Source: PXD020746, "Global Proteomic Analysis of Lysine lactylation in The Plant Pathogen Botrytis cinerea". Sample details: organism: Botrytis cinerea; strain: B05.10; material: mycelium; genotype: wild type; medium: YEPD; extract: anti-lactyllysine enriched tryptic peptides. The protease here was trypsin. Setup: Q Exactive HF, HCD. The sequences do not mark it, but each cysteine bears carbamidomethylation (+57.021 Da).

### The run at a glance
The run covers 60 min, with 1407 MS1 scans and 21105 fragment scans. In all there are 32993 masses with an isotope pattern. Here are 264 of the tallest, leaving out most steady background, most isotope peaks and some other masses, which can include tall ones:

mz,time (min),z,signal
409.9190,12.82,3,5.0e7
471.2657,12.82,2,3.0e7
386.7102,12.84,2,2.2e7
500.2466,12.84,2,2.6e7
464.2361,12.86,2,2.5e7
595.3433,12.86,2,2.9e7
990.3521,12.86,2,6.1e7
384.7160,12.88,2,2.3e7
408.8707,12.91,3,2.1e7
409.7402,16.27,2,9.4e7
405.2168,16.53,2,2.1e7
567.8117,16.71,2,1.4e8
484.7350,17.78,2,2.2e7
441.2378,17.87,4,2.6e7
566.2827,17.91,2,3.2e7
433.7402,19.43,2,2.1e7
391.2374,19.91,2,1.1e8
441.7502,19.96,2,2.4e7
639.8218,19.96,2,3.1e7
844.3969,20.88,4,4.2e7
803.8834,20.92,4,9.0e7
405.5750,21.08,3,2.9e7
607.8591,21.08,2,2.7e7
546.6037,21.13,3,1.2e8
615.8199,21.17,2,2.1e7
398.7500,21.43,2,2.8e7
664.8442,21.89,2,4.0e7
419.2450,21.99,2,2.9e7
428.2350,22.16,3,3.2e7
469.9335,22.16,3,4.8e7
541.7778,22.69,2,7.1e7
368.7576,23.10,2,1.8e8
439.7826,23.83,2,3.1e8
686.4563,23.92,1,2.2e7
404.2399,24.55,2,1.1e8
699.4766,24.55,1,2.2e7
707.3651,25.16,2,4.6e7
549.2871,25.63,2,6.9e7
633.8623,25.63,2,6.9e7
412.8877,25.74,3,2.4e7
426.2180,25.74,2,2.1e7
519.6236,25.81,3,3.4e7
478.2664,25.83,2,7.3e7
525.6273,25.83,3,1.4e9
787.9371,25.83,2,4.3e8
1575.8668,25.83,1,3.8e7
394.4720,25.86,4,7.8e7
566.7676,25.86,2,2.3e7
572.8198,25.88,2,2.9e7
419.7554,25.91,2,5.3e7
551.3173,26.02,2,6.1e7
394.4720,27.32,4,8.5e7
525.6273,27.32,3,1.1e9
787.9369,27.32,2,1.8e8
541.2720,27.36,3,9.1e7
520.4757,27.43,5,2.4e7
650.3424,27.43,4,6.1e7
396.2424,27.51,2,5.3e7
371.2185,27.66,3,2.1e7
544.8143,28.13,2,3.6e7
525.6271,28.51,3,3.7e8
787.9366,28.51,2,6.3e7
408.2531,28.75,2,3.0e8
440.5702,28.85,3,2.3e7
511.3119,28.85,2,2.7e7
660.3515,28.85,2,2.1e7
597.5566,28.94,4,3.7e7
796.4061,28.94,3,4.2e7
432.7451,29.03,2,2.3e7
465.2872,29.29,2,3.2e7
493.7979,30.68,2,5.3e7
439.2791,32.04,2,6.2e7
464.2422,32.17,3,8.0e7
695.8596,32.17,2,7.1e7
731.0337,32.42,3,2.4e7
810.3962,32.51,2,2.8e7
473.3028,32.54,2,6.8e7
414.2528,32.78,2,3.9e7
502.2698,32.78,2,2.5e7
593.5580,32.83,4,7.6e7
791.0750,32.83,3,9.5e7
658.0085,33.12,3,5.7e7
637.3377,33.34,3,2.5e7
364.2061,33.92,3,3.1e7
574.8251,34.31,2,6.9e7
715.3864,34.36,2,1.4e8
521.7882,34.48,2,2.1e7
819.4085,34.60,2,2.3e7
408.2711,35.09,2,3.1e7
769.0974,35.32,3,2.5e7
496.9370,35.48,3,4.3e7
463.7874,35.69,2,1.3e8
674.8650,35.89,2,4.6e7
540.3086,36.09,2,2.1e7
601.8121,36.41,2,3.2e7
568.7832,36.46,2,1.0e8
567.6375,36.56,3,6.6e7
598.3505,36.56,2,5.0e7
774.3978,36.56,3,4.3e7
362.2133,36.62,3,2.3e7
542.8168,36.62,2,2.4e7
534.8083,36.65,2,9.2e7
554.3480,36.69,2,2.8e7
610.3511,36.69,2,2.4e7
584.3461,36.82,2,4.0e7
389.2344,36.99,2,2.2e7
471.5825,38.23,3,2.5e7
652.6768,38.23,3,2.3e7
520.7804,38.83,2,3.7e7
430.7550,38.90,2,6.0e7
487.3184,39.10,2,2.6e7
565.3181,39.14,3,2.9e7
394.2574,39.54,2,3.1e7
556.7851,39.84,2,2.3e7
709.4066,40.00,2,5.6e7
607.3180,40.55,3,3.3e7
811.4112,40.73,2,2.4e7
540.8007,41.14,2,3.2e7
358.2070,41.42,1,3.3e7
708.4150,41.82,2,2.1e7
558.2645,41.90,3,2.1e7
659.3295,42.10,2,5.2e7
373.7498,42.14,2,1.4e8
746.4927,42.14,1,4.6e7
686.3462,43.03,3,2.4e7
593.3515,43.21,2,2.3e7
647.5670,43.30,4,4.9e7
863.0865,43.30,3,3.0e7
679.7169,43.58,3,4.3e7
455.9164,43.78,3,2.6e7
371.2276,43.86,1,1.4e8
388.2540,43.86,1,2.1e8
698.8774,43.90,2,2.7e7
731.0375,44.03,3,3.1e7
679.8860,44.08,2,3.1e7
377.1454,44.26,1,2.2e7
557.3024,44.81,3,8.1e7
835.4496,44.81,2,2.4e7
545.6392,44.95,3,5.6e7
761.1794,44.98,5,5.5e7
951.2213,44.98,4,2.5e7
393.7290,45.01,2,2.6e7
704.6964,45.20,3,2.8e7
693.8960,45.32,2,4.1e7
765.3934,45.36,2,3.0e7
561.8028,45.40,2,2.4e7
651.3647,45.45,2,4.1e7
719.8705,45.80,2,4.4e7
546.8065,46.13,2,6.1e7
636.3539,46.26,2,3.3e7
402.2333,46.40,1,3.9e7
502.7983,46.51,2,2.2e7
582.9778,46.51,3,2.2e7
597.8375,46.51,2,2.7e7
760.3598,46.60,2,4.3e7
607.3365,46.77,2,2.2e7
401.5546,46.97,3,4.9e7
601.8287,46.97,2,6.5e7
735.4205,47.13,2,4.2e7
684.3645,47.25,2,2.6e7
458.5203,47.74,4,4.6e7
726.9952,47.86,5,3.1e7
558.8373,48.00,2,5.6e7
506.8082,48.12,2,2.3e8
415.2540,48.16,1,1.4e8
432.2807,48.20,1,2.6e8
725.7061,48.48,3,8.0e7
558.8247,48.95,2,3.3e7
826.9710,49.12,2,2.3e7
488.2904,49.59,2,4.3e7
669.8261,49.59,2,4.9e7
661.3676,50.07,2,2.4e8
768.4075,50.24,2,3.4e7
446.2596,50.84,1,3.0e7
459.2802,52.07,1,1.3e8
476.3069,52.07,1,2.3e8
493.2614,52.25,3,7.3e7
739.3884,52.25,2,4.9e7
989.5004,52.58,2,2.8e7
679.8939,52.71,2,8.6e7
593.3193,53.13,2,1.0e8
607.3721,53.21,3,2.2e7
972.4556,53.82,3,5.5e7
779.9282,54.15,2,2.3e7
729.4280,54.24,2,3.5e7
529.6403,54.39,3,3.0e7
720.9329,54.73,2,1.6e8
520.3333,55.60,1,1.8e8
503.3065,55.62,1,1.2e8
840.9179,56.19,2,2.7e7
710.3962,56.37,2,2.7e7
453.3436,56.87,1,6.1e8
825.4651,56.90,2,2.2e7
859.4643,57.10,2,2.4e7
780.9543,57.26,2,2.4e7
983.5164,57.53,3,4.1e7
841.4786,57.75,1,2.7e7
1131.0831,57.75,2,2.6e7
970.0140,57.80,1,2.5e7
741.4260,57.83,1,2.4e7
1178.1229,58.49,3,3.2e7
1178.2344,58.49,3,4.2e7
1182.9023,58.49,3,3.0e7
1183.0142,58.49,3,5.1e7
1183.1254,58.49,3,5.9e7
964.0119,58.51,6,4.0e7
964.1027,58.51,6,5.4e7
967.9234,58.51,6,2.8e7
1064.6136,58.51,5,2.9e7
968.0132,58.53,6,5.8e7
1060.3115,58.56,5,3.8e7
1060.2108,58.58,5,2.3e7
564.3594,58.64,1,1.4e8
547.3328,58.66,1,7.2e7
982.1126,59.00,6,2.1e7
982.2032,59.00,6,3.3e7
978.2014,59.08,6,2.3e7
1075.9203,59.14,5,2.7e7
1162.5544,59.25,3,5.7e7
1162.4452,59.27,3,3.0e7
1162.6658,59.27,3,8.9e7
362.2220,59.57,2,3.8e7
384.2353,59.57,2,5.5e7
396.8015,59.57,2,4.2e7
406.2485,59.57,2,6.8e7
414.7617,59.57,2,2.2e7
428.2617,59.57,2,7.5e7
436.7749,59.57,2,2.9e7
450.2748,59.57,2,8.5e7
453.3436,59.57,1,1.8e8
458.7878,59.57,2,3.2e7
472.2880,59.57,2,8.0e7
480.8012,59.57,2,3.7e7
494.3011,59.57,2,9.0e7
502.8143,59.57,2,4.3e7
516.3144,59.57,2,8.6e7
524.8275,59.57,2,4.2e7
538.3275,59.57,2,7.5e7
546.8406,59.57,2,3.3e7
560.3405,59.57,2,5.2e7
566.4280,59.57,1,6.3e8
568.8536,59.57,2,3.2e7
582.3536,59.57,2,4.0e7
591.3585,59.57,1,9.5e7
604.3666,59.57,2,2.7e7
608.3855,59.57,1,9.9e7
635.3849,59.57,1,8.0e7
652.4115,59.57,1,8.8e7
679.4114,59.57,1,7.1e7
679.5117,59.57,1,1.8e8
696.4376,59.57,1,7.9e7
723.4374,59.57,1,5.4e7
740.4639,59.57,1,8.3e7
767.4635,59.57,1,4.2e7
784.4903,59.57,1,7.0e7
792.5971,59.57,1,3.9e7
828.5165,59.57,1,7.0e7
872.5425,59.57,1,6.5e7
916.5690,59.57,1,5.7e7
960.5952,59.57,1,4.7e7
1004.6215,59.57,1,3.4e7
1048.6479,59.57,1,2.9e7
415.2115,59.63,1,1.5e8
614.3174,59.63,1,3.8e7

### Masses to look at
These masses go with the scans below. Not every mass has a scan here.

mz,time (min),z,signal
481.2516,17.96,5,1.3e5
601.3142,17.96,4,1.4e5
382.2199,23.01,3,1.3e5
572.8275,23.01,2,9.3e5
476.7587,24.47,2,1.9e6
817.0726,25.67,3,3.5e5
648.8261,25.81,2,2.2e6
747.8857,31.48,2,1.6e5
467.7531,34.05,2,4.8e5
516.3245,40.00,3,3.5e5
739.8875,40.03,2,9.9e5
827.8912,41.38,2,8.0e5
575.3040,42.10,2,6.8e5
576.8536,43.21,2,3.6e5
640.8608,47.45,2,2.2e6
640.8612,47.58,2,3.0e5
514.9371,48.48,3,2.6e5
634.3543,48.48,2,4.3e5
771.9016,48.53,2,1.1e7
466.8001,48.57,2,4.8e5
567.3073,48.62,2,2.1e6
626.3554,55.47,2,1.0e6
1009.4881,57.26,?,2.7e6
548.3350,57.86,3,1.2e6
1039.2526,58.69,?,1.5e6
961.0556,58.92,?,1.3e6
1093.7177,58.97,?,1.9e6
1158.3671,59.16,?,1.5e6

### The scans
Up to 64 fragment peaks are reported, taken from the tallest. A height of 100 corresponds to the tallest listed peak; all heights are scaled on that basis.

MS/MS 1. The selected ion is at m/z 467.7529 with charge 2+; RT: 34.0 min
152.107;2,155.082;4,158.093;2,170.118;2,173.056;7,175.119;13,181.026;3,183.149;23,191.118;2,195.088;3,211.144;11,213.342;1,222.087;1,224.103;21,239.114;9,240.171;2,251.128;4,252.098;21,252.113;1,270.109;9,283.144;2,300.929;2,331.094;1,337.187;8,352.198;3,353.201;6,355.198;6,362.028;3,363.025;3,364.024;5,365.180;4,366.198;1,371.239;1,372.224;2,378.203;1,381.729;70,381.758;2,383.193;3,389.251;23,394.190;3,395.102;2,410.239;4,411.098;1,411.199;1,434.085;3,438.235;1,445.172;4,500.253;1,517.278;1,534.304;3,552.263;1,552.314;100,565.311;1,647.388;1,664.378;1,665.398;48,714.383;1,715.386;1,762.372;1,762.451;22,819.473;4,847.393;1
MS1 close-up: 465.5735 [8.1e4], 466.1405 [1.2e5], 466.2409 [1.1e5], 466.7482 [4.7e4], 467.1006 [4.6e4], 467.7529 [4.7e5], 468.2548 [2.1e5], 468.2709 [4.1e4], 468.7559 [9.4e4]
Explained peaks:
m/z 175.12: y1 +R
m/z 389.25: y2 +K[hydroxyisobutyryl]
m/z 552.31: y3 +Y
m/z 665.40: y4 +L
m/z 762.45: y5 +P
m/z 381.73: y5^2
m/z 819.47: y6 +G
m/z 410.24: y6^2
m/z 173.06: b2 +DG
m/z 270.11: b3 +P
m/z 383.19: b4 +L
m/z 158.09: y1-17
m/z 371.24: y2-18
m/z 372.22: y2-17
m/z 534.30: y3-18
m/z 647.39: y4-18
m/z 252.10: b3-18
m/z 365.18: b4-18
m/z 355.20: a4
m/z 155.08: int(GP)
m/z 183.15: int(PL-28)
m/z 211.14: int(PL)
m/z 378.20: int(YK[hydroxyisobutyryl])
Likeliest peptide: DGPLYK[hydroxyisobutyryl]R
ID confidence: 0.90

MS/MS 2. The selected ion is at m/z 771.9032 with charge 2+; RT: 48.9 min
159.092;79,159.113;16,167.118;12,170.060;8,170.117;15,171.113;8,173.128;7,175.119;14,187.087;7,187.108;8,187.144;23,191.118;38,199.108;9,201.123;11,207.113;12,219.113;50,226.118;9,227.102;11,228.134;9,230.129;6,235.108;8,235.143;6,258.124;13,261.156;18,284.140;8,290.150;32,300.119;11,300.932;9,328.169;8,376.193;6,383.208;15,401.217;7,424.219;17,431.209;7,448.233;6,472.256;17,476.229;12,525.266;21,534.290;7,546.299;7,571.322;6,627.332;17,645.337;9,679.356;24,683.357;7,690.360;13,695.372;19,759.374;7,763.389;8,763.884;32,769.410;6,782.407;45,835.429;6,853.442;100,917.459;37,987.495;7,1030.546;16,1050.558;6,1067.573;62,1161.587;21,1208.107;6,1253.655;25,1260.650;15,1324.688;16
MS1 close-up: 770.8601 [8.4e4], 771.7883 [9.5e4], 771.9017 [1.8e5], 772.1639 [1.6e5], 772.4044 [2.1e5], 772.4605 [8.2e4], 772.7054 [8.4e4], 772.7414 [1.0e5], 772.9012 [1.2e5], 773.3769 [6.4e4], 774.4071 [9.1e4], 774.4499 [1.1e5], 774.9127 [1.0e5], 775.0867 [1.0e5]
Explained peaks:
m/z 261.16: y2 +NK
m/z 424.22: y3 +Y
m/z 525.27: y4 +T
m/z 695.37: y6 +GL
m/z 782.41: y7 +S
m/z 853.44: y8 +A
m/z 1067.57: y9 +K[hydroxyisobutyryl]
m/z 534.29: y9^2
m/z 1253.66: y10 +W
m/z 627.33: y10^2
m/z 1324.69: y11 +A
m/z 219.11: b2 +AF
m/z 290.15: b3 +A
m/z 476.23: b4 +W
m/z 690.36: b5 +K[hydroxyisobutyryl]
m/z 835.43: y8-18
m/z 191.12: a2
m/z 448.23: a4
m/z 763.39: parent-17^2
m/z 171.11: int(GL)
m/z 230.13: int(AW-28)
m/z 258.12: int(AW)
m/z 401.22: int(WK[hydroxyisobutyryl])
m/z 472.26: int(AWK[hydroxyisobutyryl])
m/z 159.09: immonium W
Likeliest peptide: AFAWK[hydroxyisobutyryl]ASGLTYNK
ID confidence: 0.90

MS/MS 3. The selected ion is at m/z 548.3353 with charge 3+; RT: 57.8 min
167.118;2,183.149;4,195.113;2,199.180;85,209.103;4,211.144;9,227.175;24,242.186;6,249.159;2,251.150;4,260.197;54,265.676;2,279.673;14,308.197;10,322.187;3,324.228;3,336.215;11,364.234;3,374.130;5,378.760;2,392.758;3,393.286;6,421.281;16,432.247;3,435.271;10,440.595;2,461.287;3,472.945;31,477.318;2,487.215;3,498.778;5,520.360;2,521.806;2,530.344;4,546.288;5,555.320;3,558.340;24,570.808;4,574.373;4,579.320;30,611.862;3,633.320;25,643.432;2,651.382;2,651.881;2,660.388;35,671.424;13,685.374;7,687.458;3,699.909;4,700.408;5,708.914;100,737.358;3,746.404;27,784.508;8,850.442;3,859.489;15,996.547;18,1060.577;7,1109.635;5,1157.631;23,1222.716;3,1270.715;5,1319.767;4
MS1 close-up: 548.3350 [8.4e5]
Explained peaks:
m/z 260.20: y2 +LK
m/z 432.25: y4 +GD
m/z 546.29: y5 +N
m/z 633.32: y6 +S
m/z 746.40: y7 +L
m/z 859.49: y8 +L
m/z 996.55: y9 +H
m/z 498.78: y9^2
m/z 1109.64: y10 +I
m/z 555.32: y10^2
m/z 1222.72: y11 +L
m/z 611.86: y11^2
m/z 1319.77: y12 +P
m/z 660.39: y12^2
m/z 440.60: y12^3
m/z 708.91: y13^2 +P
m/z 472.95: y13^3
m/z 227.18: b2 +II
m/z 324.23: b3 +P
m/z 421.28: b4 +P
m/z 784.51: b7 +LIH
m/z 392.76: b7^2
m/z 242.19: y2-18
m/z 651.38: y12-18^2
m/z 651.88: y12-17^2
m/z 699.91: y13-18^2
m/z 700.41: y13-17^2
m/z 199.18: a2
m/z 393.29: a4
m/z 167.12: int(PP-28)
m/z 183.15: int(IP-28)
m/z 195.11: int(PP)
m/z 211.14: int(IP)
m/z 251.15: int(IH)
m/z 308.20: int(IPP)
m/z 364.23: int(LIH)
m/z 374.13: int(SNGD)
m/z 461.29: int(PLIH)
m/z 477.32: int(LIHL)
m/z 558.34: int(PPLIH)
m/z 574.37: int(PLIHL)
m/z 671.42: int(PPLIHL)
m/z 687.46: int(PLIHLL)
Likeliest peptide: IIPPLIHLLSNGDLK
ID confidence: 0.99

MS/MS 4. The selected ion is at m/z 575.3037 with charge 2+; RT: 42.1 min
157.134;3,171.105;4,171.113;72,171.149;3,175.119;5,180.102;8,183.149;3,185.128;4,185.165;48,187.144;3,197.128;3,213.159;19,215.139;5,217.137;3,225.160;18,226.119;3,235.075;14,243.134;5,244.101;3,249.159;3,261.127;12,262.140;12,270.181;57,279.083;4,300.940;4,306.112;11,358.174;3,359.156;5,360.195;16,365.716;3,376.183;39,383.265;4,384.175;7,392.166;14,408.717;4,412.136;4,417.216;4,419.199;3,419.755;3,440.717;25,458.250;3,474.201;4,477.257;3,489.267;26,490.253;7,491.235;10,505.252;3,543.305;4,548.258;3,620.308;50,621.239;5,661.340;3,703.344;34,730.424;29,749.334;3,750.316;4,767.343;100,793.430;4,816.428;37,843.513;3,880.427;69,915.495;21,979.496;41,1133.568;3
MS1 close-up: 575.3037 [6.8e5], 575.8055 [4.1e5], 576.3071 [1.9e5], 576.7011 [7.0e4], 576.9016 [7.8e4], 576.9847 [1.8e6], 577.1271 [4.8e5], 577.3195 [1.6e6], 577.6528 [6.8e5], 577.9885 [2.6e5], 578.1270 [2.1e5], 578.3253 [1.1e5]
Explained peaks:
m/z 262.14: y2 +DK
m/z 376.18: y3 +N
m/z 489.27: y4 +I
m/z 620.31: y5 +M
m/z 767.34: y6 +M[Oxidation]
m/z 384.18: y6^2
m/z 880.43: y7 +I
m/z 440.72: y7^2
m/z 979.50: y8 +V
m/z 490.25: y8^2
m/z 171.11: b2 +GI
m/z 270.18: b3 +V
m/z 383.27: b4 +I
m/z 661.34: b6 +M[Oxidation]M
m/z 358.17: y3-18
m/z 359.16: y3-17
m/z 703.34: y6-64
m/z 749.33: y6-18
m/z 750.32: y6-17
m/z 816.43: y7-64
m/z 408.72: y7-64^2
m/z 915.50: y8-64
m/z 458.25: y8-64^2
m/z 543.31: parent-64^2
m/z 185.17: int(IV-28)
m/z 213.16: int(IV)
m/z 261.13: int(IM[Oxidation])
m/z 279.08: int(M[Oxidation]M)
m/z 360.20: int(VIM[Oxidation])
m/z 392.17: int(IM[Oxidation]M)
m/z 474.20: int(MIND)
m/z 491.24: int(VIM[Oxidation]M)
m/z 505.25: int(IM[Oxidation]MI)
Likeliest peptide: GIVIM[Oxidation]MINDK
ID confidence: 0.99

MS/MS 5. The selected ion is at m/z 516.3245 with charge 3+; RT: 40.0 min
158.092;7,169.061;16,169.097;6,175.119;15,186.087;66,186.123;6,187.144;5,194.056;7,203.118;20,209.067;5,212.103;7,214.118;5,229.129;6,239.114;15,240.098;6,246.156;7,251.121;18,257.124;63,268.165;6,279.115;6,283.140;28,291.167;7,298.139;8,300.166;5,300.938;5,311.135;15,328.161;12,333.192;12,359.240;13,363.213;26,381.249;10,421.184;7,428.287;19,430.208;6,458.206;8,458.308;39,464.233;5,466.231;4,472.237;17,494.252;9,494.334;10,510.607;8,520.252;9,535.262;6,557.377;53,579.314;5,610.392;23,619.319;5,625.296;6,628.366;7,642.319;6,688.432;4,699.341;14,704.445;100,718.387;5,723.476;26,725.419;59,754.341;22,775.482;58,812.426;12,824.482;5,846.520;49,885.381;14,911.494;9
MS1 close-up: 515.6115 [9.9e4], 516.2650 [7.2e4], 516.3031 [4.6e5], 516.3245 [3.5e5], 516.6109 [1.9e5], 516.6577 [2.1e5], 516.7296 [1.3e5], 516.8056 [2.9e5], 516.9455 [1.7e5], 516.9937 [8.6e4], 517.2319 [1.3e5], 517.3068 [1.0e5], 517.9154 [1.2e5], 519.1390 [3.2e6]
Explained peaks:
m/z 428.29: y4
m/z 628.37: y6 +AE
m/z 725.42: y7 +P
m/z 363.21: y7^2
m/z 824.48: y8 +V
m/z 610.39: b6
m/z 723.48: b7 +I
Likeliest peptide: TKPVALIVPAEPALK
ID confidence: 0.50
Alternative assignments: SKPIAIIVPAEPALK (confidence 0.25)
Different peptides fit this precursor.

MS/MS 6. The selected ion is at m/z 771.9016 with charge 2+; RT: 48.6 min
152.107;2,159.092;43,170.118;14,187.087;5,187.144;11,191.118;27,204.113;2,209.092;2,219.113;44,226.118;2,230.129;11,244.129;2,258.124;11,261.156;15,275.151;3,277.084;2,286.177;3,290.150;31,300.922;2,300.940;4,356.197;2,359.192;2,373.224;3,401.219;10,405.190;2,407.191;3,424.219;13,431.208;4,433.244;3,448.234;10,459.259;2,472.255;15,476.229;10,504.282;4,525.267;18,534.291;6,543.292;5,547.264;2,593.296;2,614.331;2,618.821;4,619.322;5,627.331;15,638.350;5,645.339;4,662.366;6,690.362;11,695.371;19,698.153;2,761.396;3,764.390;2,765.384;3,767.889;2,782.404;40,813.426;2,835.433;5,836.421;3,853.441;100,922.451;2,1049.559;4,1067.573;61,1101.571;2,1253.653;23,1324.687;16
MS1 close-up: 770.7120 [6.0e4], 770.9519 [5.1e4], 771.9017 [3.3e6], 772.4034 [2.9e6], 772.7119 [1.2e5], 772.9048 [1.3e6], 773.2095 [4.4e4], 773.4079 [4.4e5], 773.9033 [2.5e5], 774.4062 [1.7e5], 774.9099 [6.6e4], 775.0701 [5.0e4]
Same precursor as scan 2 and at about the same time. Shared peaks include that scan's y6, y7, y8, y9, y9^2, y10, y10^2 and y11.
Explained peaks:
m/z 261.16: y2 +NK
m/z 424.22: y3 +Y
m/z 525.27: y4 +T
m/z 638.35: y5 +L
m/z 695.37: y6 +G
m/z 782.40: y7 +S
m/z 853.44: y8 +A
m/z 1067.57: y9 +K[hydroxyisobutyryl]
m/z 534.29: y9^2
m/z 1253.65: y10 +W
m/z 627.33: y10^2
m/z 1324.69: y11 +A
m/z 219.11: b2 +AF
m/z 290.15: b3 +A
m/z 476.23: b4 +W
m/z 690.36: b5 +K[hydroxyisobutyryl]
m/z 761.40: b6 +A
m/z 244.13: y2-17
m/z 407.19: y3-17
m/z 764.39: y7-18
m/z 765.38: y7-17
m/z 835.43: y8-18
m/z 836.42: y8-17
m/z 1049.56: y9-18
m/z 618.82: y10-17^2
m/z 1101.57: b10-18
m/z 191.12: a2
m/z 448.23: a4
m/z 662.37: a5
m/z 230.13: int(AW-28)
m/z 258.12: int(AW)
m/z 286.18: int(K[hydroxyisobutyryl]A)
m/z 359.19: int(SGLT)
m/z 373.22: int(WK[hydroxyisobutyryl]-28)
m/z 401.22: int(WK[hydroxyisobutyryl])
m/z 405.19: int(FAW)
m/z 472.26: int(AWK[hydroxyisobutyryl])
m/z 543.29: int(AWK[hydroxyisobutyryl]A)
m/z 619.32: int(FAWK[hydroxyisobutyryl])
m/z 159.09: immonium W
Likeliest peptide: AFAWK[hydroxyisobutyryl]ASGLTYNK
ID confidence: 0.90

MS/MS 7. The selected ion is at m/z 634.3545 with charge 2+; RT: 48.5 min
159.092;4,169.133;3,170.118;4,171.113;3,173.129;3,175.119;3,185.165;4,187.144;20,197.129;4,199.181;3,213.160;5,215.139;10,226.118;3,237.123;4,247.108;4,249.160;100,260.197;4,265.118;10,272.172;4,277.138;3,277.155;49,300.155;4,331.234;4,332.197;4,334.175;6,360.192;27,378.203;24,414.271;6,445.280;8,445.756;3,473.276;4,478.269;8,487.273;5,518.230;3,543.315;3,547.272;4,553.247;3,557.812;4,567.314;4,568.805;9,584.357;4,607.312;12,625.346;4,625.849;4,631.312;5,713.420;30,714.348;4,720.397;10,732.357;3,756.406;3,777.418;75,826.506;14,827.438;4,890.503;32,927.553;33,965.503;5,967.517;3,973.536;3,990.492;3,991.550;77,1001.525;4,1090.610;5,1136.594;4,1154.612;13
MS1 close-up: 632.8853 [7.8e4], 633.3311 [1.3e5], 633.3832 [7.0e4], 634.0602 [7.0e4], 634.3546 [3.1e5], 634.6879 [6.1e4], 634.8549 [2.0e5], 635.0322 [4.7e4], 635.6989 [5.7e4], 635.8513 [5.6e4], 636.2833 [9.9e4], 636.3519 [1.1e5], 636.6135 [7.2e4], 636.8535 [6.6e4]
Explained peaks:
m/z 260.20: y2 +LK
m/z 331.23: y3 +A
m/z 478.27: y4 +M[Oxidation]
m/z 607.31: y5 +E
m/z 720.40: y6 +L
m/z 777.42: y7 +G
m/z 890.50: y8 +L
m/z 445.76: y8^2
m/z 991.55: y9 +T
m/z 1154.61: y10 +Y
m/z 277.16: b2 +IY
m/z 378.20: b3 +T
m/z 414.27: y4-64
m/z 543.32: y5-64
m/z 713.42: y7-64
m/z 826.51: y8-64
m/z 927.55: y9-64
m/z 973.54: y9-18
m/z 487.27: y9-18^2
m/z 1090.61: y10-64
m/z 1136.59: y10-18
m/z 568.81: y10-18^2
m/z 360.19: b3-18
m/z 473.28: b4-18
m/z 990.49: b9-18
m/z 249.16: a2
m/z 625.35: parent-18^2
m/z 171.11: int(LG)
m/z 187.14: int(TL-28)
m/z 197.13: int(TL-18)
m/z 215.14: int(TL)
m/z 237.12: int(YT-28)
m/z 247.11: int(YT-18)
m/z 265.12: int(YT)
m/z 300.16: int(GLE)
m/z 625.85: parent-18^2 M+1
Likeliest peptide: IYTLGLEM[Oxidation]ALK
ID confidence: 0.99

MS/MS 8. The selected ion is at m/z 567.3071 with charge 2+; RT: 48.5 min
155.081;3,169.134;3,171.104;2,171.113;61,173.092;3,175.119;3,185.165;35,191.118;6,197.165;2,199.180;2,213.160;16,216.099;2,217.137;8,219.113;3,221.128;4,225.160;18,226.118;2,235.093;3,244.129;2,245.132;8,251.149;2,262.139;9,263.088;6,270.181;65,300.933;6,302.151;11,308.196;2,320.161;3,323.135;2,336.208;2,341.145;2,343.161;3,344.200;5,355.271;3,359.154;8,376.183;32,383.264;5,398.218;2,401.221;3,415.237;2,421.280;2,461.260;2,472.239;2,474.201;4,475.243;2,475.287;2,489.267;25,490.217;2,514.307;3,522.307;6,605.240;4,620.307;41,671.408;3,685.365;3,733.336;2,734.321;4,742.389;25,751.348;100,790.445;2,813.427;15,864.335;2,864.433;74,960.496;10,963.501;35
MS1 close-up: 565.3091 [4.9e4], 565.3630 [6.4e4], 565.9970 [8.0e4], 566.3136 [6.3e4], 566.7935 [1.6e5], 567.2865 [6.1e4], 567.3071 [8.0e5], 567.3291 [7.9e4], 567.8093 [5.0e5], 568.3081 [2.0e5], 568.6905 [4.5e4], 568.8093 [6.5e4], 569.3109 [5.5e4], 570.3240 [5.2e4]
Against scan 4, the neutral mass is about 15.99 Da lighter. The peaks in common include that scan's b2, b3, b4, y2, y3, y4 and y5. Moved by the same mass: scan 4's y6 to 751.35, y7 to 864.43, y8 to 963.50.
Explained peaks:
m/z 262.14: y2 +DK
m/z 376.18: y3 +N
m/z 489.27: y4 +I
m/z 620.31: y5 +M
m/z 751.35: y6 +M
m/z 864.43: y7 +I
m/z 963.50: y8 +V
m/z 171.11: b2 +GI
m/z 270.18: b3 +V
m/z 383.26: b4 +I
m/z 514.31: b5 +M
m/z 244.13: y2-18
m/z 359.15: y3-17
m/z 472.24: y4-17
m/z 733.34: y6-18
m/z 734.32: y6-17
m/z 355.27: a4
m/z 185.17: int(IV-28)
m/z 213.16: int(IV)
m/z 217.14: int(IM-28)
m/z 235.09: int(MM-28)
m/z 245.13: int(IM)
m/z 263.09: int(MM)
m/z 343.16: int(IND)
m/z 344.20: int(VIM)
m/z 474.20: int(MIND)
m/z 475.24: int(VIMM)
m/z 490.22: int(MMIN)
Likeliest peptide: GIVIMMINDK
ID confidence: 0.99

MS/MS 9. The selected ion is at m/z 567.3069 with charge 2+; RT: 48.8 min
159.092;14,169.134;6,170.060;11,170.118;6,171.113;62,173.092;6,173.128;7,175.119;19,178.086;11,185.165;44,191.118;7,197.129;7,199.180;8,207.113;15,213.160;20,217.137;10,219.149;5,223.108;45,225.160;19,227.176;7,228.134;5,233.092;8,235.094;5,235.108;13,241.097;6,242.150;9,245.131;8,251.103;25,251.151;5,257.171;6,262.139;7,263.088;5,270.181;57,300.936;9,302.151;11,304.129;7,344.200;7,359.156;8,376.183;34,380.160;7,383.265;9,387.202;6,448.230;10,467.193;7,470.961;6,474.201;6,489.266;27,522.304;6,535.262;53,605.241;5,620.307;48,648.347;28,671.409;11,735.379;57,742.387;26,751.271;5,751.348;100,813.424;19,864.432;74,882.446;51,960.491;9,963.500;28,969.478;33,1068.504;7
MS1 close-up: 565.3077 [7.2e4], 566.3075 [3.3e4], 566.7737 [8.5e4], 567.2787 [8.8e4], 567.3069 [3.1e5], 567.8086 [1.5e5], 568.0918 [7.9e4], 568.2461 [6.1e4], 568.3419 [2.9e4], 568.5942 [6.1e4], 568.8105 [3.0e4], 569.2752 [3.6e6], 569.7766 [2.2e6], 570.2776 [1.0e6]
The same precursor as scan 8 and at about the same time. The peaks in common include that scan's b4, y2, y3, y4, y5, y6, y7 and y8.
Explained peaks:
m/z 262.14: y2 +DK
m/z 376.18: y3 +N
m/z 489.27: y4 +I
m/z 620.31: y5 +M
m/z 751.35: y6 +M
m/z 864.43: y7 +I
m/z 963.50: y8 +V
m/z 171.11: b2 +GI
m/z 270.18: b3 +V
m/z 383.27: b4 +I
m/z 359.16: y3-17
m/z 185.17: int(IV-28)
m/z 213.16: int(IV)
m/z 217.14: int(IM-28)
m/z 228.13: int(IN)
m/z 235.09: int(MM-28)
m/z 245.13: int(IM)
m/z 263.09: int(MM)
m/z 344.20: int(VIM)
m/z 474.20: int(MIND)
Likeliest peptide: GIVIMMINDK
ID confidence: 0.99

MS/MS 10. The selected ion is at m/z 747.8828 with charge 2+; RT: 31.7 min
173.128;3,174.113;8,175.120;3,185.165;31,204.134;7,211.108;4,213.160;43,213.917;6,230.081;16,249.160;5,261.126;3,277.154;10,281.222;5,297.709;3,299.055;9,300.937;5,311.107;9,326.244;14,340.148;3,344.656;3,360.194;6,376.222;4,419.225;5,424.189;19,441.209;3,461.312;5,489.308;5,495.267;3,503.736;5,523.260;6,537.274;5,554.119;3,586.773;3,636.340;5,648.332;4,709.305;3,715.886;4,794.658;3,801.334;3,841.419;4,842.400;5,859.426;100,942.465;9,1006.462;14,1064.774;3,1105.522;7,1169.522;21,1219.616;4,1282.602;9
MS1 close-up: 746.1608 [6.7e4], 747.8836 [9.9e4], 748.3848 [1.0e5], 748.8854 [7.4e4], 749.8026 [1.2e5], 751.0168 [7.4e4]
Explained peaks:
m/z 204.13: y2 +GK
m/z 419.23: y4 +SQ
m/z 648.33: y6 +TQ
m/z 859.43: y8 +PN
m/z 1006.46: y9 +M[Oxidation]
m/z 503.74: y9^2
m/z 1169.52: y10 +Y
m/z 1282.60: y11 +I
m/z 213.16: b2 +LV
m/z 326.24: b3 +I
m/z 489.31: b4 +Y
m/z 636.34: b5 +M[Oxidation]
m/z 841.42: y8-18
m/z 842.40: y8-17
m/z 942.47: y9-64
m/z 1105.52: y10-64
m/z 185.17: a2
m/z 461.31: a4
m/z 715.89: parent-64^2
m/z 249.16: int(IY-28)
m/z 277.15: int(IY)
m/z 311.11: int(YM[Oxidation])
m/z 376.22: int(VIY)
m/z 424.19: int(IYM[Oxidation])
m/z 441.21: int(PNTQ)
m/z 523.26: int(VIYM[Oxidation])
Likeliest peptide: LVIYM[Oxidation]PNTQSQGK
ID confidence: 0.99

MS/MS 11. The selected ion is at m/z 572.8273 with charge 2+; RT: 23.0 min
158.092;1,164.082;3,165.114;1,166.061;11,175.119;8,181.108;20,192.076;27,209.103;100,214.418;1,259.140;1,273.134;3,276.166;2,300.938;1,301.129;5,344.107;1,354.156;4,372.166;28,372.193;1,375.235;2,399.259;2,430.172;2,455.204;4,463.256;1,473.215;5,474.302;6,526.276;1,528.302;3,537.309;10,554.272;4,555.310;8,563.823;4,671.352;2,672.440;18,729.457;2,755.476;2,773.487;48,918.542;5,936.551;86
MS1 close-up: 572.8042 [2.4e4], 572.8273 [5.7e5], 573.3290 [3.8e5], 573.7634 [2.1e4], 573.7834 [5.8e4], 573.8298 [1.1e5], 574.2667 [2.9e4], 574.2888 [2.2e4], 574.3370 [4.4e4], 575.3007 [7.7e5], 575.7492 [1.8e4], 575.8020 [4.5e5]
Explained peaks:
m/z 175.12: y1 +R
m/z 276.17: y2 +T
m/z 375.24: y3 +V
m/z 474.30: y4 +V
m/z 672.44: y6 +VV
m/z 773.49: y7 +T
m/z 936.55: y8 +Y
m/z 537.31: y9^2 +H
m/z 209.10: b2 +AH
m/z 372.17: b3 +Y
m/z 473.22: b4 +T
m/z 671.35: b6 +VV
m/z 158.09: y1-17
m/z 259.14: y2-17
m/z 755.48: y7-18
m/z 918.54: y8-18
m/z 528.30: y9-18^2
m/z 354.16: b3-18
m/z 455.20: b4-18
m/z 554.27: b5-18
m/z 181.11: a2
m/z 563.82: parent-18^2
m/z 273.13: int(HY-28)
m/z 301.13: int(HY)
m/z 399.26: int(TVVV)
m/z 463.26: int(YTVV)
Likeliest peptide: AHYTVVVVTR
ID confidence: 0.99

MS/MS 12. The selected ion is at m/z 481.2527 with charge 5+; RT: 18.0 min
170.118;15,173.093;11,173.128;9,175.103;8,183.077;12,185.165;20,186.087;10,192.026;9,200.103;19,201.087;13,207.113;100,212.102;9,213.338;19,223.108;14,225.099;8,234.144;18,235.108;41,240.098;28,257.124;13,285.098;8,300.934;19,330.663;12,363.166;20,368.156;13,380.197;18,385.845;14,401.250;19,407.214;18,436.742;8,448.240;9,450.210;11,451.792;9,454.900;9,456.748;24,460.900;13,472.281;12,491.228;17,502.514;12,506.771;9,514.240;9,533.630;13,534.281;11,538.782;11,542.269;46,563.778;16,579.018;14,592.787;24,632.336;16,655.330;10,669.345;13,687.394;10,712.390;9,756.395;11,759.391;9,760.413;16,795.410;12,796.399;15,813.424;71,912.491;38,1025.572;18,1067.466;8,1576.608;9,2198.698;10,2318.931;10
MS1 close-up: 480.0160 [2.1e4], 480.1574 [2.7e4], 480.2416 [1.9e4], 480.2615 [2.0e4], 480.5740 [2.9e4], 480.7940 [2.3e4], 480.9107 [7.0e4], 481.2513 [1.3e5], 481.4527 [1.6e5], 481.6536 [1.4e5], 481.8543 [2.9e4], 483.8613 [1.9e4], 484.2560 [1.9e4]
Explained peaks:
m/z 234.14: y2 +SK
m/z 542.27: y5 +GNH
m/z 756.40: y6 +K[hydroxyisobutyryl]
m/z 813.42: y7 +G
m/z 407.21: y7^2
m/z 912.49: y8 +V
m/z 456.75: y8^2
m/z 1025.57: y9 +I
m/z 533.63: y14^3
m/z 235.11: b2 +YA
m/z 363.17: b3 +Q
m/z 491.23: b4 +Q
m/z 795.41: b14^2
m/z 796.40: y7-17
m/z 448.24: y8-17^2
m/z 207.11: a2
m/z 186.09: int(QG)
m/z 200.10: int(AQ)
m/z 225.10: int(SH)
m/z 257.12: int(QQ)
Likeliest peptide: YAQQQGQSHLHVIVGK[hydroxyisobutyryl]GNHSK
ID confidence: 0.90

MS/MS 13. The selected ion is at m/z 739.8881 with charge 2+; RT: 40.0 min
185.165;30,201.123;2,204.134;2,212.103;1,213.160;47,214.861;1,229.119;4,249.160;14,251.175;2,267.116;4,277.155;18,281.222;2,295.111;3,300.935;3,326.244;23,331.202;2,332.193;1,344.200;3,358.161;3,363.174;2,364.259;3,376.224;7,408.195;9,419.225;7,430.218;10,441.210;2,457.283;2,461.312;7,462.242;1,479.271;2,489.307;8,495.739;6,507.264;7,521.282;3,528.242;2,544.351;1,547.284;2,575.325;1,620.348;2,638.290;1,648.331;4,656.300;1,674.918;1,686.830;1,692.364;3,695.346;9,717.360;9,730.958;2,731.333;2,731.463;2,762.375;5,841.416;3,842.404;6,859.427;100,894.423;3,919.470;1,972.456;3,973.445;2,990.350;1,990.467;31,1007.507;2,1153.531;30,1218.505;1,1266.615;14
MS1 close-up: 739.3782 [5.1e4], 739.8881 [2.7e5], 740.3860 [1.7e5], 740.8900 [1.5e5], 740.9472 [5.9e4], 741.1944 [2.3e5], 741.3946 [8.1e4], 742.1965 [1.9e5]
Compared with scan 10, this peptide measures about 15.99 Da lighter. Shared peaks include scan 10's b2, b3, b4, y2, y4, y6 and y8. Shifted by that mass, divided by the ion's charge: scan 10's b5 to 620.35, y9 to 990.47, y9^2 to 495.74, y10 to 1153.53, y11 to 1266.62.
Explained peaks:
m/z 204.13: y2 +GK
m/z 332.19: y3 +Q
m/z 419.23: y4 +S
m/z 547.28: y5 +Q
m/z 648.33: y6 +T
m/z 762.38: y7 +N
m/z 859.43: y8 +P
m/z 430.22: y8^2
m/z 990.47: y9 +M
m/z 495.74: y9^2
m/z 1153.53: y10 +Y
m/z 1266.62: y11 +I
m/z 213.16: b2 +LV
m/z 326.24: b3 +I
m/z 489.31: b4 +Y
m/z 620.35: b5 +M
m/z 841.42: y8-18
m/z 842.40: y8-17
m/z 972.46: y9-18
m/z 973.45: y9-17
m/z 185.17: a2
m/z 461.31: a4
m/z 212.10: int(PN)
m/z 249.16: int(IY-28)
m/z 267.12: int(YM-28)
m/z 277.16: int(IY)
m/z 295.11: int(YM)
m/z 376.22: int(VIY)
m/z 408.20: int(IYM)
m/z 441.21: int(PNTQ)
m/z 507.26: int(VIYM)
m/z 528.24: int(PNTQS)
m/z 656.30: int(PNTQSQ)
Likeliest peptide: LVIYMPNTQSQGK
ID confidence: 0.99

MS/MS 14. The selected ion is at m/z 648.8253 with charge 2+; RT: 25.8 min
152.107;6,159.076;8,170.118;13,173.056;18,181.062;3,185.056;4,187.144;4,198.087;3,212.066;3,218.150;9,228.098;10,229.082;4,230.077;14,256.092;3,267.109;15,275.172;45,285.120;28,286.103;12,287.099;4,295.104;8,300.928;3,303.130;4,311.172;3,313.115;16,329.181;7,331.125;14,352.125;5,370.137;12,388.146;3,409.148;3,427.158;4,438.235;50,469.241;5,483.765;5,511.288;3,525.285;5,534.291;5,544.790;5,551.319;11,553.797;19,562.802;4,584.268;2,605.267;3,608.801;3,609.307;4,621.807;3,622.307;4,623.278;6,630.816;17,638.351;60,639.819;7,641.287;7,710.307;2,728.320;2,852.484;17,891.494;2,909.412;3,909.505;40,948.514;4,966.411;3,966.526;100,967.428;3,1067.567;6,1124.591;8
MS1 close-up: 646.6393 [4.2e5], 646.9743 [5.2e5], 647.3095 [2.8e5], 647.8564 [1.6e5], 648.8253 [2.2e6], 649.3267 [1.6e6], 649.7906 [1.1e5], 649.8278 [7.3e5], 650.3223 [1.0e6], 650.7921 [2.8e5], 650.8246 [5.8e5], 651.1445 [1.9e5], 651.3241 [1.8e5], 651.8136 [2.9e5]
Explained peaks:
m/z 218.15: y2 +AK
m/z 275.17: y3 +G
m/z 438.24: y4 +Y
m/z 551.32: y5 +I
m/z 638.35: y6 +S
m/z 852.48: y7 +K[hydroxyisobutyryl]
m/z 909.51: y8 +G
m/z 966.53: y9 +G
m/z 483.77: y9^2
m/z 1067.57: y10 +T
m/z 534.29: y10^2
m/z 1124.59: y11 +G
m/z 562.80: y11^2
m/z 173.06: b2 +GD
m/z 230.08: b3 +G
m/z 331.13: b4 +T
m/z 388.15: b5 +G
m/z 891.49: y8-18
m/z 948.51: y9-18
m/z 525.29: y10-18^2
m/z 553.80: y11-18^2
m/z 212.07: b3-18
m/z 313.12: b4-18
m/z 370.14: b5-18
m/z 427.16: b6-18
m/z 641.29: b7-18
m/z 728.32: b8-18
m/z 303.13: a4
m/z 639.82: parent-18^2
m/z 159.08: int(GT)
m/z 329.18: int(GGK[hydroxyisobutyryl])
Likeliest peptide: GDGTGGK[hydroxyisobutyryl]SIYGAK
ID confidence: 0.90

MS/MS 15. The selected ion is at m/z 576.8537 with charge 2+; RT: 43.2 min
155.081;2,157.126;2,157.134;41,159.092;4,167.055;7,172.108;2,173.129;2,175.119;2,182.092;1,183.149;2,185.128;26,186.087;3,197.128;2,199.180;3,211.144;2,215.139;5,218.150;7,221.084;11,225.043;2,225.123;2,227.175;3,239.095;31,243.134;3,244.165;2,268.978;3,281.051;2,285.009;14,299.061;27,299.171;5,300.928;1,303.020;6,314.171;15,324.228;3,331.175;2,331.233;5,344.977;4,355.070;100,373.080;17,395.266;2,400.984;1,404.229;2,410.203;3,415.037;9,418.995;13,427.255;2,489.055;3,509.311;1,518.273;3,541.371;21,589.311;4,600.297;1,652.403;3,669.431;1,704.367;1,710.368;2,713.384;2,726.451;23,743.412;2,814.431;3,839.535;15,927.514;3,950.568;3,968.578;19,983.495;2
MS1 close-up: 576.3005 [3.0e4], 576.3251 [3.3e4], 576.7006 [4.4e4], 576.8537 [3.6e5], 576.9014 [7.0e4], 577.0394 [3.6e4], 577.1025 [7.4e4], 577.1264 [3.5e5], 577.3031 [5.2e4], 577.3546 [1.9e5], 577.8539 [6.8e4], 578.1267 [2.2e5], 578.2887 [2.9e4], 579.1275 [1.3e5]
Explained peaks:
m/z 218.15: y2 +AK
m/z 331.23: y3 +L
m/z 541.37: y5 +PI
m/z 669.43: y6 +Q
m/z 726.45: y7 +G
m/z 839.54: y8 +L
m/z 968.58: y9 +E
m/z 185.13: b2 +AI
m/z 314.17: b3 +E
m/z 427.26: b4 +L
m/z 652.40: y6-17
m/z 950.57: y9-18
m/z 157.13: a2
m/z 299.17: int(LGQ)
m/z 324.23: int(PIL)
m/z 395.27: int(PILA)
Likeliest peptide: AIELGQPILAK
ID confidence: 0.99

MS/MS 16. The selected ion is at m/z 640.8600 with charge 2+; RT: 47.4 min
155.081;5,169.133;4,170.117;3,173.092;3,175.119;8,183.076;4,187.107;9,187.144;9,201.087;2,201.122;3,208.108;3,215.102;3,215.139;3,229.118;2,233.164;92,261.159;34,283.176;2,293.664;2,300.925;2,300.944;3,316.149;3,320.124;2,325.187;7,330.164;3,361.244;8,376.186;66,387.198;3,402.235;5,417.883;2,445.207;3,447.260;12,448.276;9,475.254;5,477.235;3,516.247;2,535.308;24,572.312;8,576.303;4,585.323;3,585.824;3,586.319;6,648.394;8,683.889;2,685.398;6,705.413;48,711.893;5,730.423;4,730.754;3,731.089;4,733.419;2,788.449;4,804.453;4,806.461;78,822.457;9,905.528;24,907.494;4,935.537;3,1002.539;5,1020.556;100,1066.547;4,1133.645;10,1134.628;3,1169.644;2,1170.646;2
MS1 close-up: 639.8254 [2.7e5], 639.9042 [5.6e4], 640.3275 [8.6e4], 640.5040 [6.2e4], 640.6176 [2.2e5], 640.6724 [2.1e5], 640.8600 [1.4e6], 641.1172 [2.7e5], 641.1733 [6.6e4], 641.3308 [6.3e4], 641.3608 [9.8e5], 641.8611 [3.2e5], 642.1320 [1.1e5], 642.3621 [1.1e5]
Explained peaks:
m/z 361.24: y2 +KK[hydroxyisobutyryl]
m/z 448.28: y3 +S
m/z 535.31: y4 +S
m/z 648.39: y5 +L
m/z 705.41: y6 +G
m/z 806.46: y7 +T
m/z 905.53: y8 +V
m/z 1020.56: y9 +D
m/z 1133.65: y10 +L
m/z 261.16: b2 +FL
m/z 376.19: b3 +D
m/z 475.25: b4 +V
m/z 576.30: b5 +T
m/z 215.14: y1-18
m/z 788.45: y7-18
m/z 1002.54: y9-18
m/z 233.16: a2
m/z 447.26: a4
m/z 187.11: int(DV-28)
m/z 201.12: int(VT)
m/z 215.10: int(DV)
m/z 229.12: int(LD)
m/z 316.15: int(DVT)
Likeliest peptide: FLDVTGLSSKK[hydroxyisobutyryl]
ID confidence: 0.45
Alternative assignments: FLDVTGLSSK[hydroxyisobutyryl]K (confidence 0.45)
Too few site-determining ions to place the modification firmly.

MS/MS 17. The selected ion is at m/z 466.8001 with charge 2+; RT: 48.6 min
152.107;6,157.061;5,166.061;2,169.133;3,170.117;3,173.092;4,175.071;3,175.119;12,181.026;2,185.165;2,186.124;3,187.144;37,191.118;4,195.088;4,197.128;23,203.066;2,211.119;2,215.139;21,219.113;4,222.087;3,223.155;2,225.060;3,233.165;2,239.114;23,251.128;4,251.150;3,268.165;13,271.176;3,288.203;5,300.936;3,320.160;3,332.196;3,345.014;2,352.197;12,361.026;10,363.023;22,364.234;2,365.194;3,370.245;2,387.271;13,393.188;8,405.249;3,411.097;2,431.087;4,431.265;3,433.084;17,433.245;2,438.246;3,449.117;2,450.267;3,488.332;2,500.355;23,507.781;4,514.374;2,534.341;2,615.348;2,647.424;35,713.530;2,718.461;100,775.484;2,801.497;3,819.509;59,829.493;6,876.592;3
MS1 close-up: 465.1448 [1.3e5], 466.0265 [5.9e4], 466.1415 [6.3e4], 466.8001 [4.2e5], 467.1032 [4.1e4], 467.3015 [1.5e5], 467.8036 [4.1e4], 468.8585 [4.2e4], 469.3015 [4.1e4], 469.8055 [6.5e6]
Explained peaks:
m/z 175.12: y1 +R
m/z 288.20: y2 +I
m/z 387.27: y3 +V
m/z 500.36: y4 +L
m/z 647.42: y5 +F
m/z 718.46: y6 +A
m/z 819.51: y7 +T
m/z 215.14: b2 +IT
m/z 433.25: b4 +AF
m/z 271.18: y2-17
m/z 370.25: y3-17
m/z 801.50: y7-18
m/z 197.13: b2-18
m/z 268.17: b3-18
m/z 187.14: a2
m/z 405.25: a4
m/z 173.09: int(TA)
m/z 191.12: int(AF-28)
m/z 219.11: int(AF)
m/z 320.16: int(TAF)
m/z 332.20: int(AFL)
m/z 431.27: int(AFLV)
Likeliest peptide: ITAFLVIR
ID confidence: 0.99

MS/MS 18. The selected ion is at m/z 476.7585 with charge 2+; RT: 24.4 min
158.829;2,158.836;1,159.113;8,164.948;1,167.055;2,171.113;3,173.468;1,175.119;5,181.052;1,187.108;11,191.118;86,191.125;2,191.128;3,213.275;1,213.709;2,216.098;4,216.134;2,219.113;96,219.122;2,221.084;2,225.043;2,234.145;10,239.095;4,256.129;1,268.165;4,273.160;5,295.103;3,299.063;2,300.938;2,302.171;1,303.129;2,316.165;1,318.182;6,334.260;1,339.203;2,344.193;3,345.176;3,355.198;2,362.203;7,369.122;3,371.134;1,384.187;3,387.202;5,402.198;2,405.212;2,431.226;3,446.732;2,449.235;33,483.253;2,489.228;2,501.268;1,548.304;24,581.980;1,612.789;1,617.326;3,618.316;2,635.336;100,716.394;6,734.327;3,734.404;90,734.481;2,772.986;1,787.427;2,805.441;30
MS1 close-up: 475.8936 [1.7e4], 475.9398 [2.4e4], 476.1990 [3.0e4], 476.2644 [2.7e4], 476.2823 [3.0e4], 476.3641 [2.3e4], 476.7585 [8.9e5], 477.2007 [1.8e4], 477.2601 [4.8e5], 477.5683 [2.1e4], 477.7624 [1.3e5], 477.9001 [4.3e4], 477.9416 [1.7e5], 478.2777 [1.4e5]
Explained peaks:
m/z 234.15: y2 +SK
m/z 362.20: y3 +Q
m/z 449.24: y4 +S
m/z 548.30: y5 +V
m/z 635.34: y6 +S
m/z 734.40: y7 +V
m/z 805.44: y8 +A
m/z 219.11: b2 +FA
m/z 318.18: b3 +V
m/z 405.21: b4 +S
m/z 216.13: y2-18
m/z 344.19: y3-18
m/z 345.18: y3-17
m/z 431.23: y4-18
m/z 617.33: y6-18
m/z 716.39: y7-18
m/z 787.43: y8-18
m/z 387.20: b4-18
m/z 191.12: a2
m/z 159.11: int(VS-28)
m/z 171.11: int(AV)
m/z 187.11: int(VS)
m/z 216.10: int(SQ)
m/z 303.13: int(SQS)
m/z 402.20: int(SVSQ)
Likeliest peptide: FAVSVSQSK
ID confidence: 0.99

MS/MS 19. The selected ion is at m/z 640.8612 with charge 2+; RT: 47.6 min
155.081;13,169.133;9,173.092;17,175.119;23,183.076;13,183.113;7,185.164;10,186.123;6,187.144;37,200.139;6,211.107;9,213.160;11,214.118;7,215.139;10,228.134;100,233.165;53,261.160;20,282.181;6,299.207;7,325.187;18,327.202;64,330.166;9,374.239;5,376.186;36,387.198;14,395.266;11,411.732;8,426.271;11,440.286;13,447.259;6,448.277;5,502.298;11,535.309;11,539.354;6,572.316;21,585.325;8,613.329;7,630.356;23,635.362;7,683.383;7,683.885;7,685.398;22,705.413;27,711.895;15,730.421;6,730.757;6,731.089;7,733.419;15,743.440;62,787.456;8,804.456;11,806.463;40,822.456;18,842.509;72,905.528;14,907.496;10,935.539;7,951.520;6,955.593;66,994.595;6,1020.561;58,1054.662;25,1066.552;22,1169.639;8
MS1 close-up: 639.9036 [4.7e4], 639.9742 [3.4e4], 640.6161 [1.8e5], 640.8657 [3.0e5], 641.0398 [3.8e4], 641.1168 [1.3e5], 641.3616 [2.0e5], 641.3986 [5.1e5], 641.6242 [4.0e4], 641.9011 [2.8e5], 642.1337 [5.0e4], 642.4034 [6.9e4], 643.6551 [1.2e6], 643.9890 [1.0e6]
Explained peaks:
m/z 448.28: y3 +SKK[hydroxyisobutyryl]
m/z 535.31: y4 +S
m/z 705.41: y6 +GL
m/z 806.46: y7 +T
m/z 905.53: y8 +V
m/z 1020.56: y9 +D
m/z 261.16: b2 +FL
m/z 376.19: b3 +D
m/z 215.14: y1-18
m/z 233.17: a2
Likeliest peptide: FLDVTGLSSKK[hydroxyisobutyryl]
ID confidence: 0.45
Alternative assignments: FLDVTGLSSK[hydroxyisobutyryl]K (confidence 0.45)
Too few site-determining ions to place the modification firmly.

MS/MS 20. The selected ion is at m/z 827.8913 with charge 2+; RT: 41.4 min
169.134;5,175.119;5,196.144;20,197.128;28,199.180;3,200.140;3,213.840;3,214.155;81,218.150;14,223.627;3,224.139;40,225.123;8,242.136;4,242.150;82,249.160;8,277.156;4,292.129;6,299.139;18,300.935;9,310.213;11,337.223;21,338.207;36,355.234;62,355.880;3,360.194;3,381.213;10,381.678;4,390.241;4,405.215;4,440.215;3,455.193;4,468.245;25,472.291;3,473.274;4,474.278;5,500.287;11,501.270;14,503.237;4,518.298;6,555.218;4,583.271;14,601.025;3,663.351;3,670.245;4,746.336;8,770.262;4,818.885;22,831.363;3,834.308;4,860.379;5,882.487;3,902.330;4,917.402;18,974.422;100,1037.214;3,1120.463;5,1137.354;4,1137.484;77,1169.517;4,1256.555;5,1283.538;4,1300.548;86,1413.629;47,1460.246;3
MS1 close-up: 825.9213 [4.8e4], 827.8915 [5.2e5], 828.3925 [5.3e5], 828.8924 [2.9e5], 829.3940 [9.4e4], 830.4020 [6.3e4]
Explained peaks:
m/z 218.15: y2 +AK
m/z 381.21: y3 +Y
m/z 468.25: y4 +S
m/z 583.27: y5 +D
m/z 746.34: y6 +Y
m/z 860.38: y7 +N
m/z 917.40: y8 +G
m/z 974.42: y9 +G
m/z 1137.48: y10 +Y
m/z 1300.55: y11 +Y
m/z 1413.63: y12 +I
m/z 242.15: b2 +QL
m/z 355.23: b3 +I
m/z 518.30: b4 +Y
m/z 200.14: y2-18
m/z 1120.46: y10-17
m/z 224.14: b2-18
m/z 225.12: b2-17
m/z 337.22: b3-18
m/z 338.21: b3-17
m/z 500.29: b4-18
m/z 501.27: b4-17
m/z 663.35: b5-18
m/z 1169.52: b10-18
m/z 1256.56: b11-18
m/z 214.16: a2
m/z 818.89: parent-18^2
m/z 249.16: int(IY-28)
m/z 277.16: int(IY)
m/z 390.24: int(LIY)
m/z 440.22: int(IYY)
Likeliest peptide: QLIYYGGNYDSYAK
ID confidence: 0.99

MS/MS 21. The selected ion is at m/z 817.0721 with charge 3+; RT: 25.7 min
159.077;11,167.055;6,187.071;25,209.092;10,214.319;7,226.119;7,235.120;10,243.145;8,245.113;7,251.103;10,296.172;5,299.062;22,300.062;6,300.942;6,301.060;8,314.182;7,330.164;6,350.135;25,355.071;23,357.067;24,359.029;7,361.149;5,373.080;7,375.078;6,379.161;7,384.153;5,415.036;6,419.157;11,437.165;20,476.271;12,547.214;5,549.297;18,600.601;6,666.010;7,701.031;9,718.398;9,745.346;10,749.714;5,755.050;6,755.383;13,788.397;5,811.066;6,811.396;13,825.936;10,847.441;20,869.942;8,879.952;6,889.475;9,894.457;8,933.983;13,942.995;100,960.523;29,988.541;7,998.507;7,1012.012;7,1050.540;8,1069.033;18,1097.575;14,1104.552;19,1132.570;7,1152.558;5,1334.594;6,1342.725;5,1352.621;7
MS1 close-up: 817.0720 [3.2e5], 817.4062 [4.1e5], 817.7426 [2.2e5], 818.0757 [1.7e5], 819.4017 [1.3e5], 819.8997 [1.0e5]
Explained peaks:
m/z 476.27: y3 +K[hydroxyisobutyryl]DK
m/z 718.40: y5 +LE
m/z 847.44: y6 +E
m/z 960.52: y7 +L
m/z 1097.58: y8 +H
m/z 549.30: y8^2
m/z 825.94: y13^2
m/z 943.00: y15^2 +PH
m/z 1050.54: y17^2 +SQ
m/z 755.05: y18^3 +Y
m/z 187.07: b2 +GE
m/z 350.14: b3 +Y
m/z 437.17: b4 +S
m/z 1352.62: b12
m/z 745.35: b13^2 +H
m/z 245.11: y2-17
m/z 933.98: y15-18^2
m/z 998.51: y16-17^2
m/z 419.16: b4-18
m/z 547.21: b5-18
m/z 159.08: a2
m/z 811.07: parent-18^3
m/z 811.40: parent-17^3
m/z 226.12: int(QP)
m/z 235.12: int(PH)
m/z 251.10: int(YS)
m/z 330.16: int(K[hydroxyisobutyryl]D)
m/z 361.15: int(YSQ-18)
m/z 379.16: int(YSQ)
m/z 755.38: y18^3 M+1
Likeliest peptide: GEYSQPHTTITHHLELEK[hydroxyisobutyryl]DK
ID confidence: 0.65
Alternative assignments: GEYSQPHTTITHHLELEKDK[hydroxyisobutyryl] (confidence 0.20)
Too few site-determining ions to place the modification firmly.

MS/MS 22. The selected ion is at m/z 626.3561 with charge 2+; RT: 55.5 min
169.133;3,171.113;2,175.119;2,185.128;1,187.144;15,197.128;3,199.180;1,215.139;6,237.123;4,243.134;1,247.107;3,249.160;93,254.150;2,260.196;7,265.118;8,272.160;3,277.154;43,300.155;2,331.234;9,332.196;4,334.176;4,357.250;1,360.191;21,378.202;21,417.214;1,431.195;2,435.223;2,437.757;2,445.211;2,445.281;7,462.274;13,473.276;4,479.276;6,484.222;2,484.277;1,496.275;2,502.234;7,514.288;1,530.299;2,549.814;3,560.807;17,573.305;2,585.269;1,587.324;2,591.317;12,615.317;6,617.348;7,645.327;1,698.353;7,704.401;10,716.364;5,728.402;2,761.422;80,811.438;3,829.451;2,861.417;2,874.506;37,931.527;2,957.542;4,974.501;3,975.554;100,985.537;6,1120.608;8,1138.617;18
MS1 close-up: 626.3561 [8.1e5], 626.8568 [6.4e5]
Compared with scan 7, this peptide measures about 16.00 Da lighter. Shared peaks include that scan's b2, b3, y2 and y3. Shifted by that mass: that scan's y4 to 462.27, y5 to 591.32, y6 to 704.40, y7 to 761.42, y8 to 874.51.
Explained peaks:
m/z 260.20: y2 +LK
m/z 331.23: y3 +A
m/z 462.27: y4 +M
m/z 591.32: y5 +E
m/z 704.40: y6 +L
m/z 761.42: y7 +G
m/z 874.51: y8 +L
m/z 437.76: y8^2
m/z 975.55: y9 +T
m/z 1138.62: y10 +Y
m/z 277.15: b2 +IY
m/z 378.20: b3 +T
m/z 573.31: y5-18
m/z 957.54: y9-18
m/z 479.28: y9-18^2
m/z 1120.61: y10-18
m/z 560.81: y10-18^2
m/z 360.19: b3-18
m/z 473.28: b4-18
m/z 530.30: b5-18
m/z 974.50: b9-18
m/z 249.16: a2
m/z 617.35: parent-18^2
m/z 171.11: int(LG)
m/z 185.13: int(AL)
m/z 187.14: int(TL-28)
m/z 197.13: int(TL-18)
m/z 215.14: int(TL)
m/z 237.12: int(YT-28)
m/z 243.13: int(LE)
m/z 247.11: int(YT-18)
m/z 254.15: int(TLG-18)
m/z 265.12: int(YT)
m/z 272.16: int(TLG)
m/z 300.16: int(GLE)
m/z 431.20: int(GLEM)
m/z 435.22: int(YTLG)
m/z 445.21: int(LEMA)
Likeliest peptide: IYTLGLEMALK
ID confidence: 0.99

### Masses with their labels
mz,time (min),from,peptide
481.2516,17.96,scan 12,YAQQQGQSHLHVIVGK[hydroxyisobutyryl]GNHSK
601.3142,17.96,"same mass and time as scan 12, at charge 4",YAQQQGQSHLHVIVGK[hydroxyisobutyryl]GNHSK
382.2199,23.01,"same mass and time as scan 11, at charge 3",AHYTVVVVTR
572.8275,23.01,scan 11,AHYTVVVVTR
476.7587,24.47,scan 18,FAVSVSQSK
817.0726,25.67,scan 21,GEYSQPHTTITHHLELEK[hydroxyisobutyryl]DK (site uncertain)
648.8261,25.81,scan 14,GDGTGGK[hydroxyisobutyryl]SIYGAK
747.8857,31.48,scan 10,LVIYM[Oxidation]PNTQSQGK
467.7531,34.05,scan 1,DGPLYK[hydroxyisobutyryl]R
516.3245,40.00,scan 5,TKPVALIVPAEPALK (uncertain)
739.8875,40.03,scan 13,LVIYMPNTQSQGK
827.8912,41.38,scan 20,QLIYYGGNYDSYAK
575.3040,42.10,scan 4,GIVIM[Oxidation]MINDK
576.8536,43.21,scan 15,AIELGQPILAK
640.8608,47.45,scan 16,FLDVTGLSSKK[hydroxyisobutyryl] (site uncertain)
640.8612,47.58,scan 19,FLDVTGLSSKK[hydroxyisobutyryl] (site uncertain)
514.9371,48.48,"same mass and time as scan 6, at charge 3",AFAWK[hydroxyisobutyryl]ASGLTYNK
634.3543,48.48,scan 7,IYTLGLEM[Oxidation]ALK
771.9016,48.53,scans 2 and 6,AFAWK[hydroxyisobutyryl]ASGLTYNK
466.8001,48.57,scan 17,ITAFLVIR
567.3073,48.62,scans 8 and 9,GIVIMMINDK
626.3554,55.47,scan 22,IYTLGLEMALK
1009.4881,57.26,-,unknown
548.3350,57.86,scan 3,IIPPLIHLLSNGDLK
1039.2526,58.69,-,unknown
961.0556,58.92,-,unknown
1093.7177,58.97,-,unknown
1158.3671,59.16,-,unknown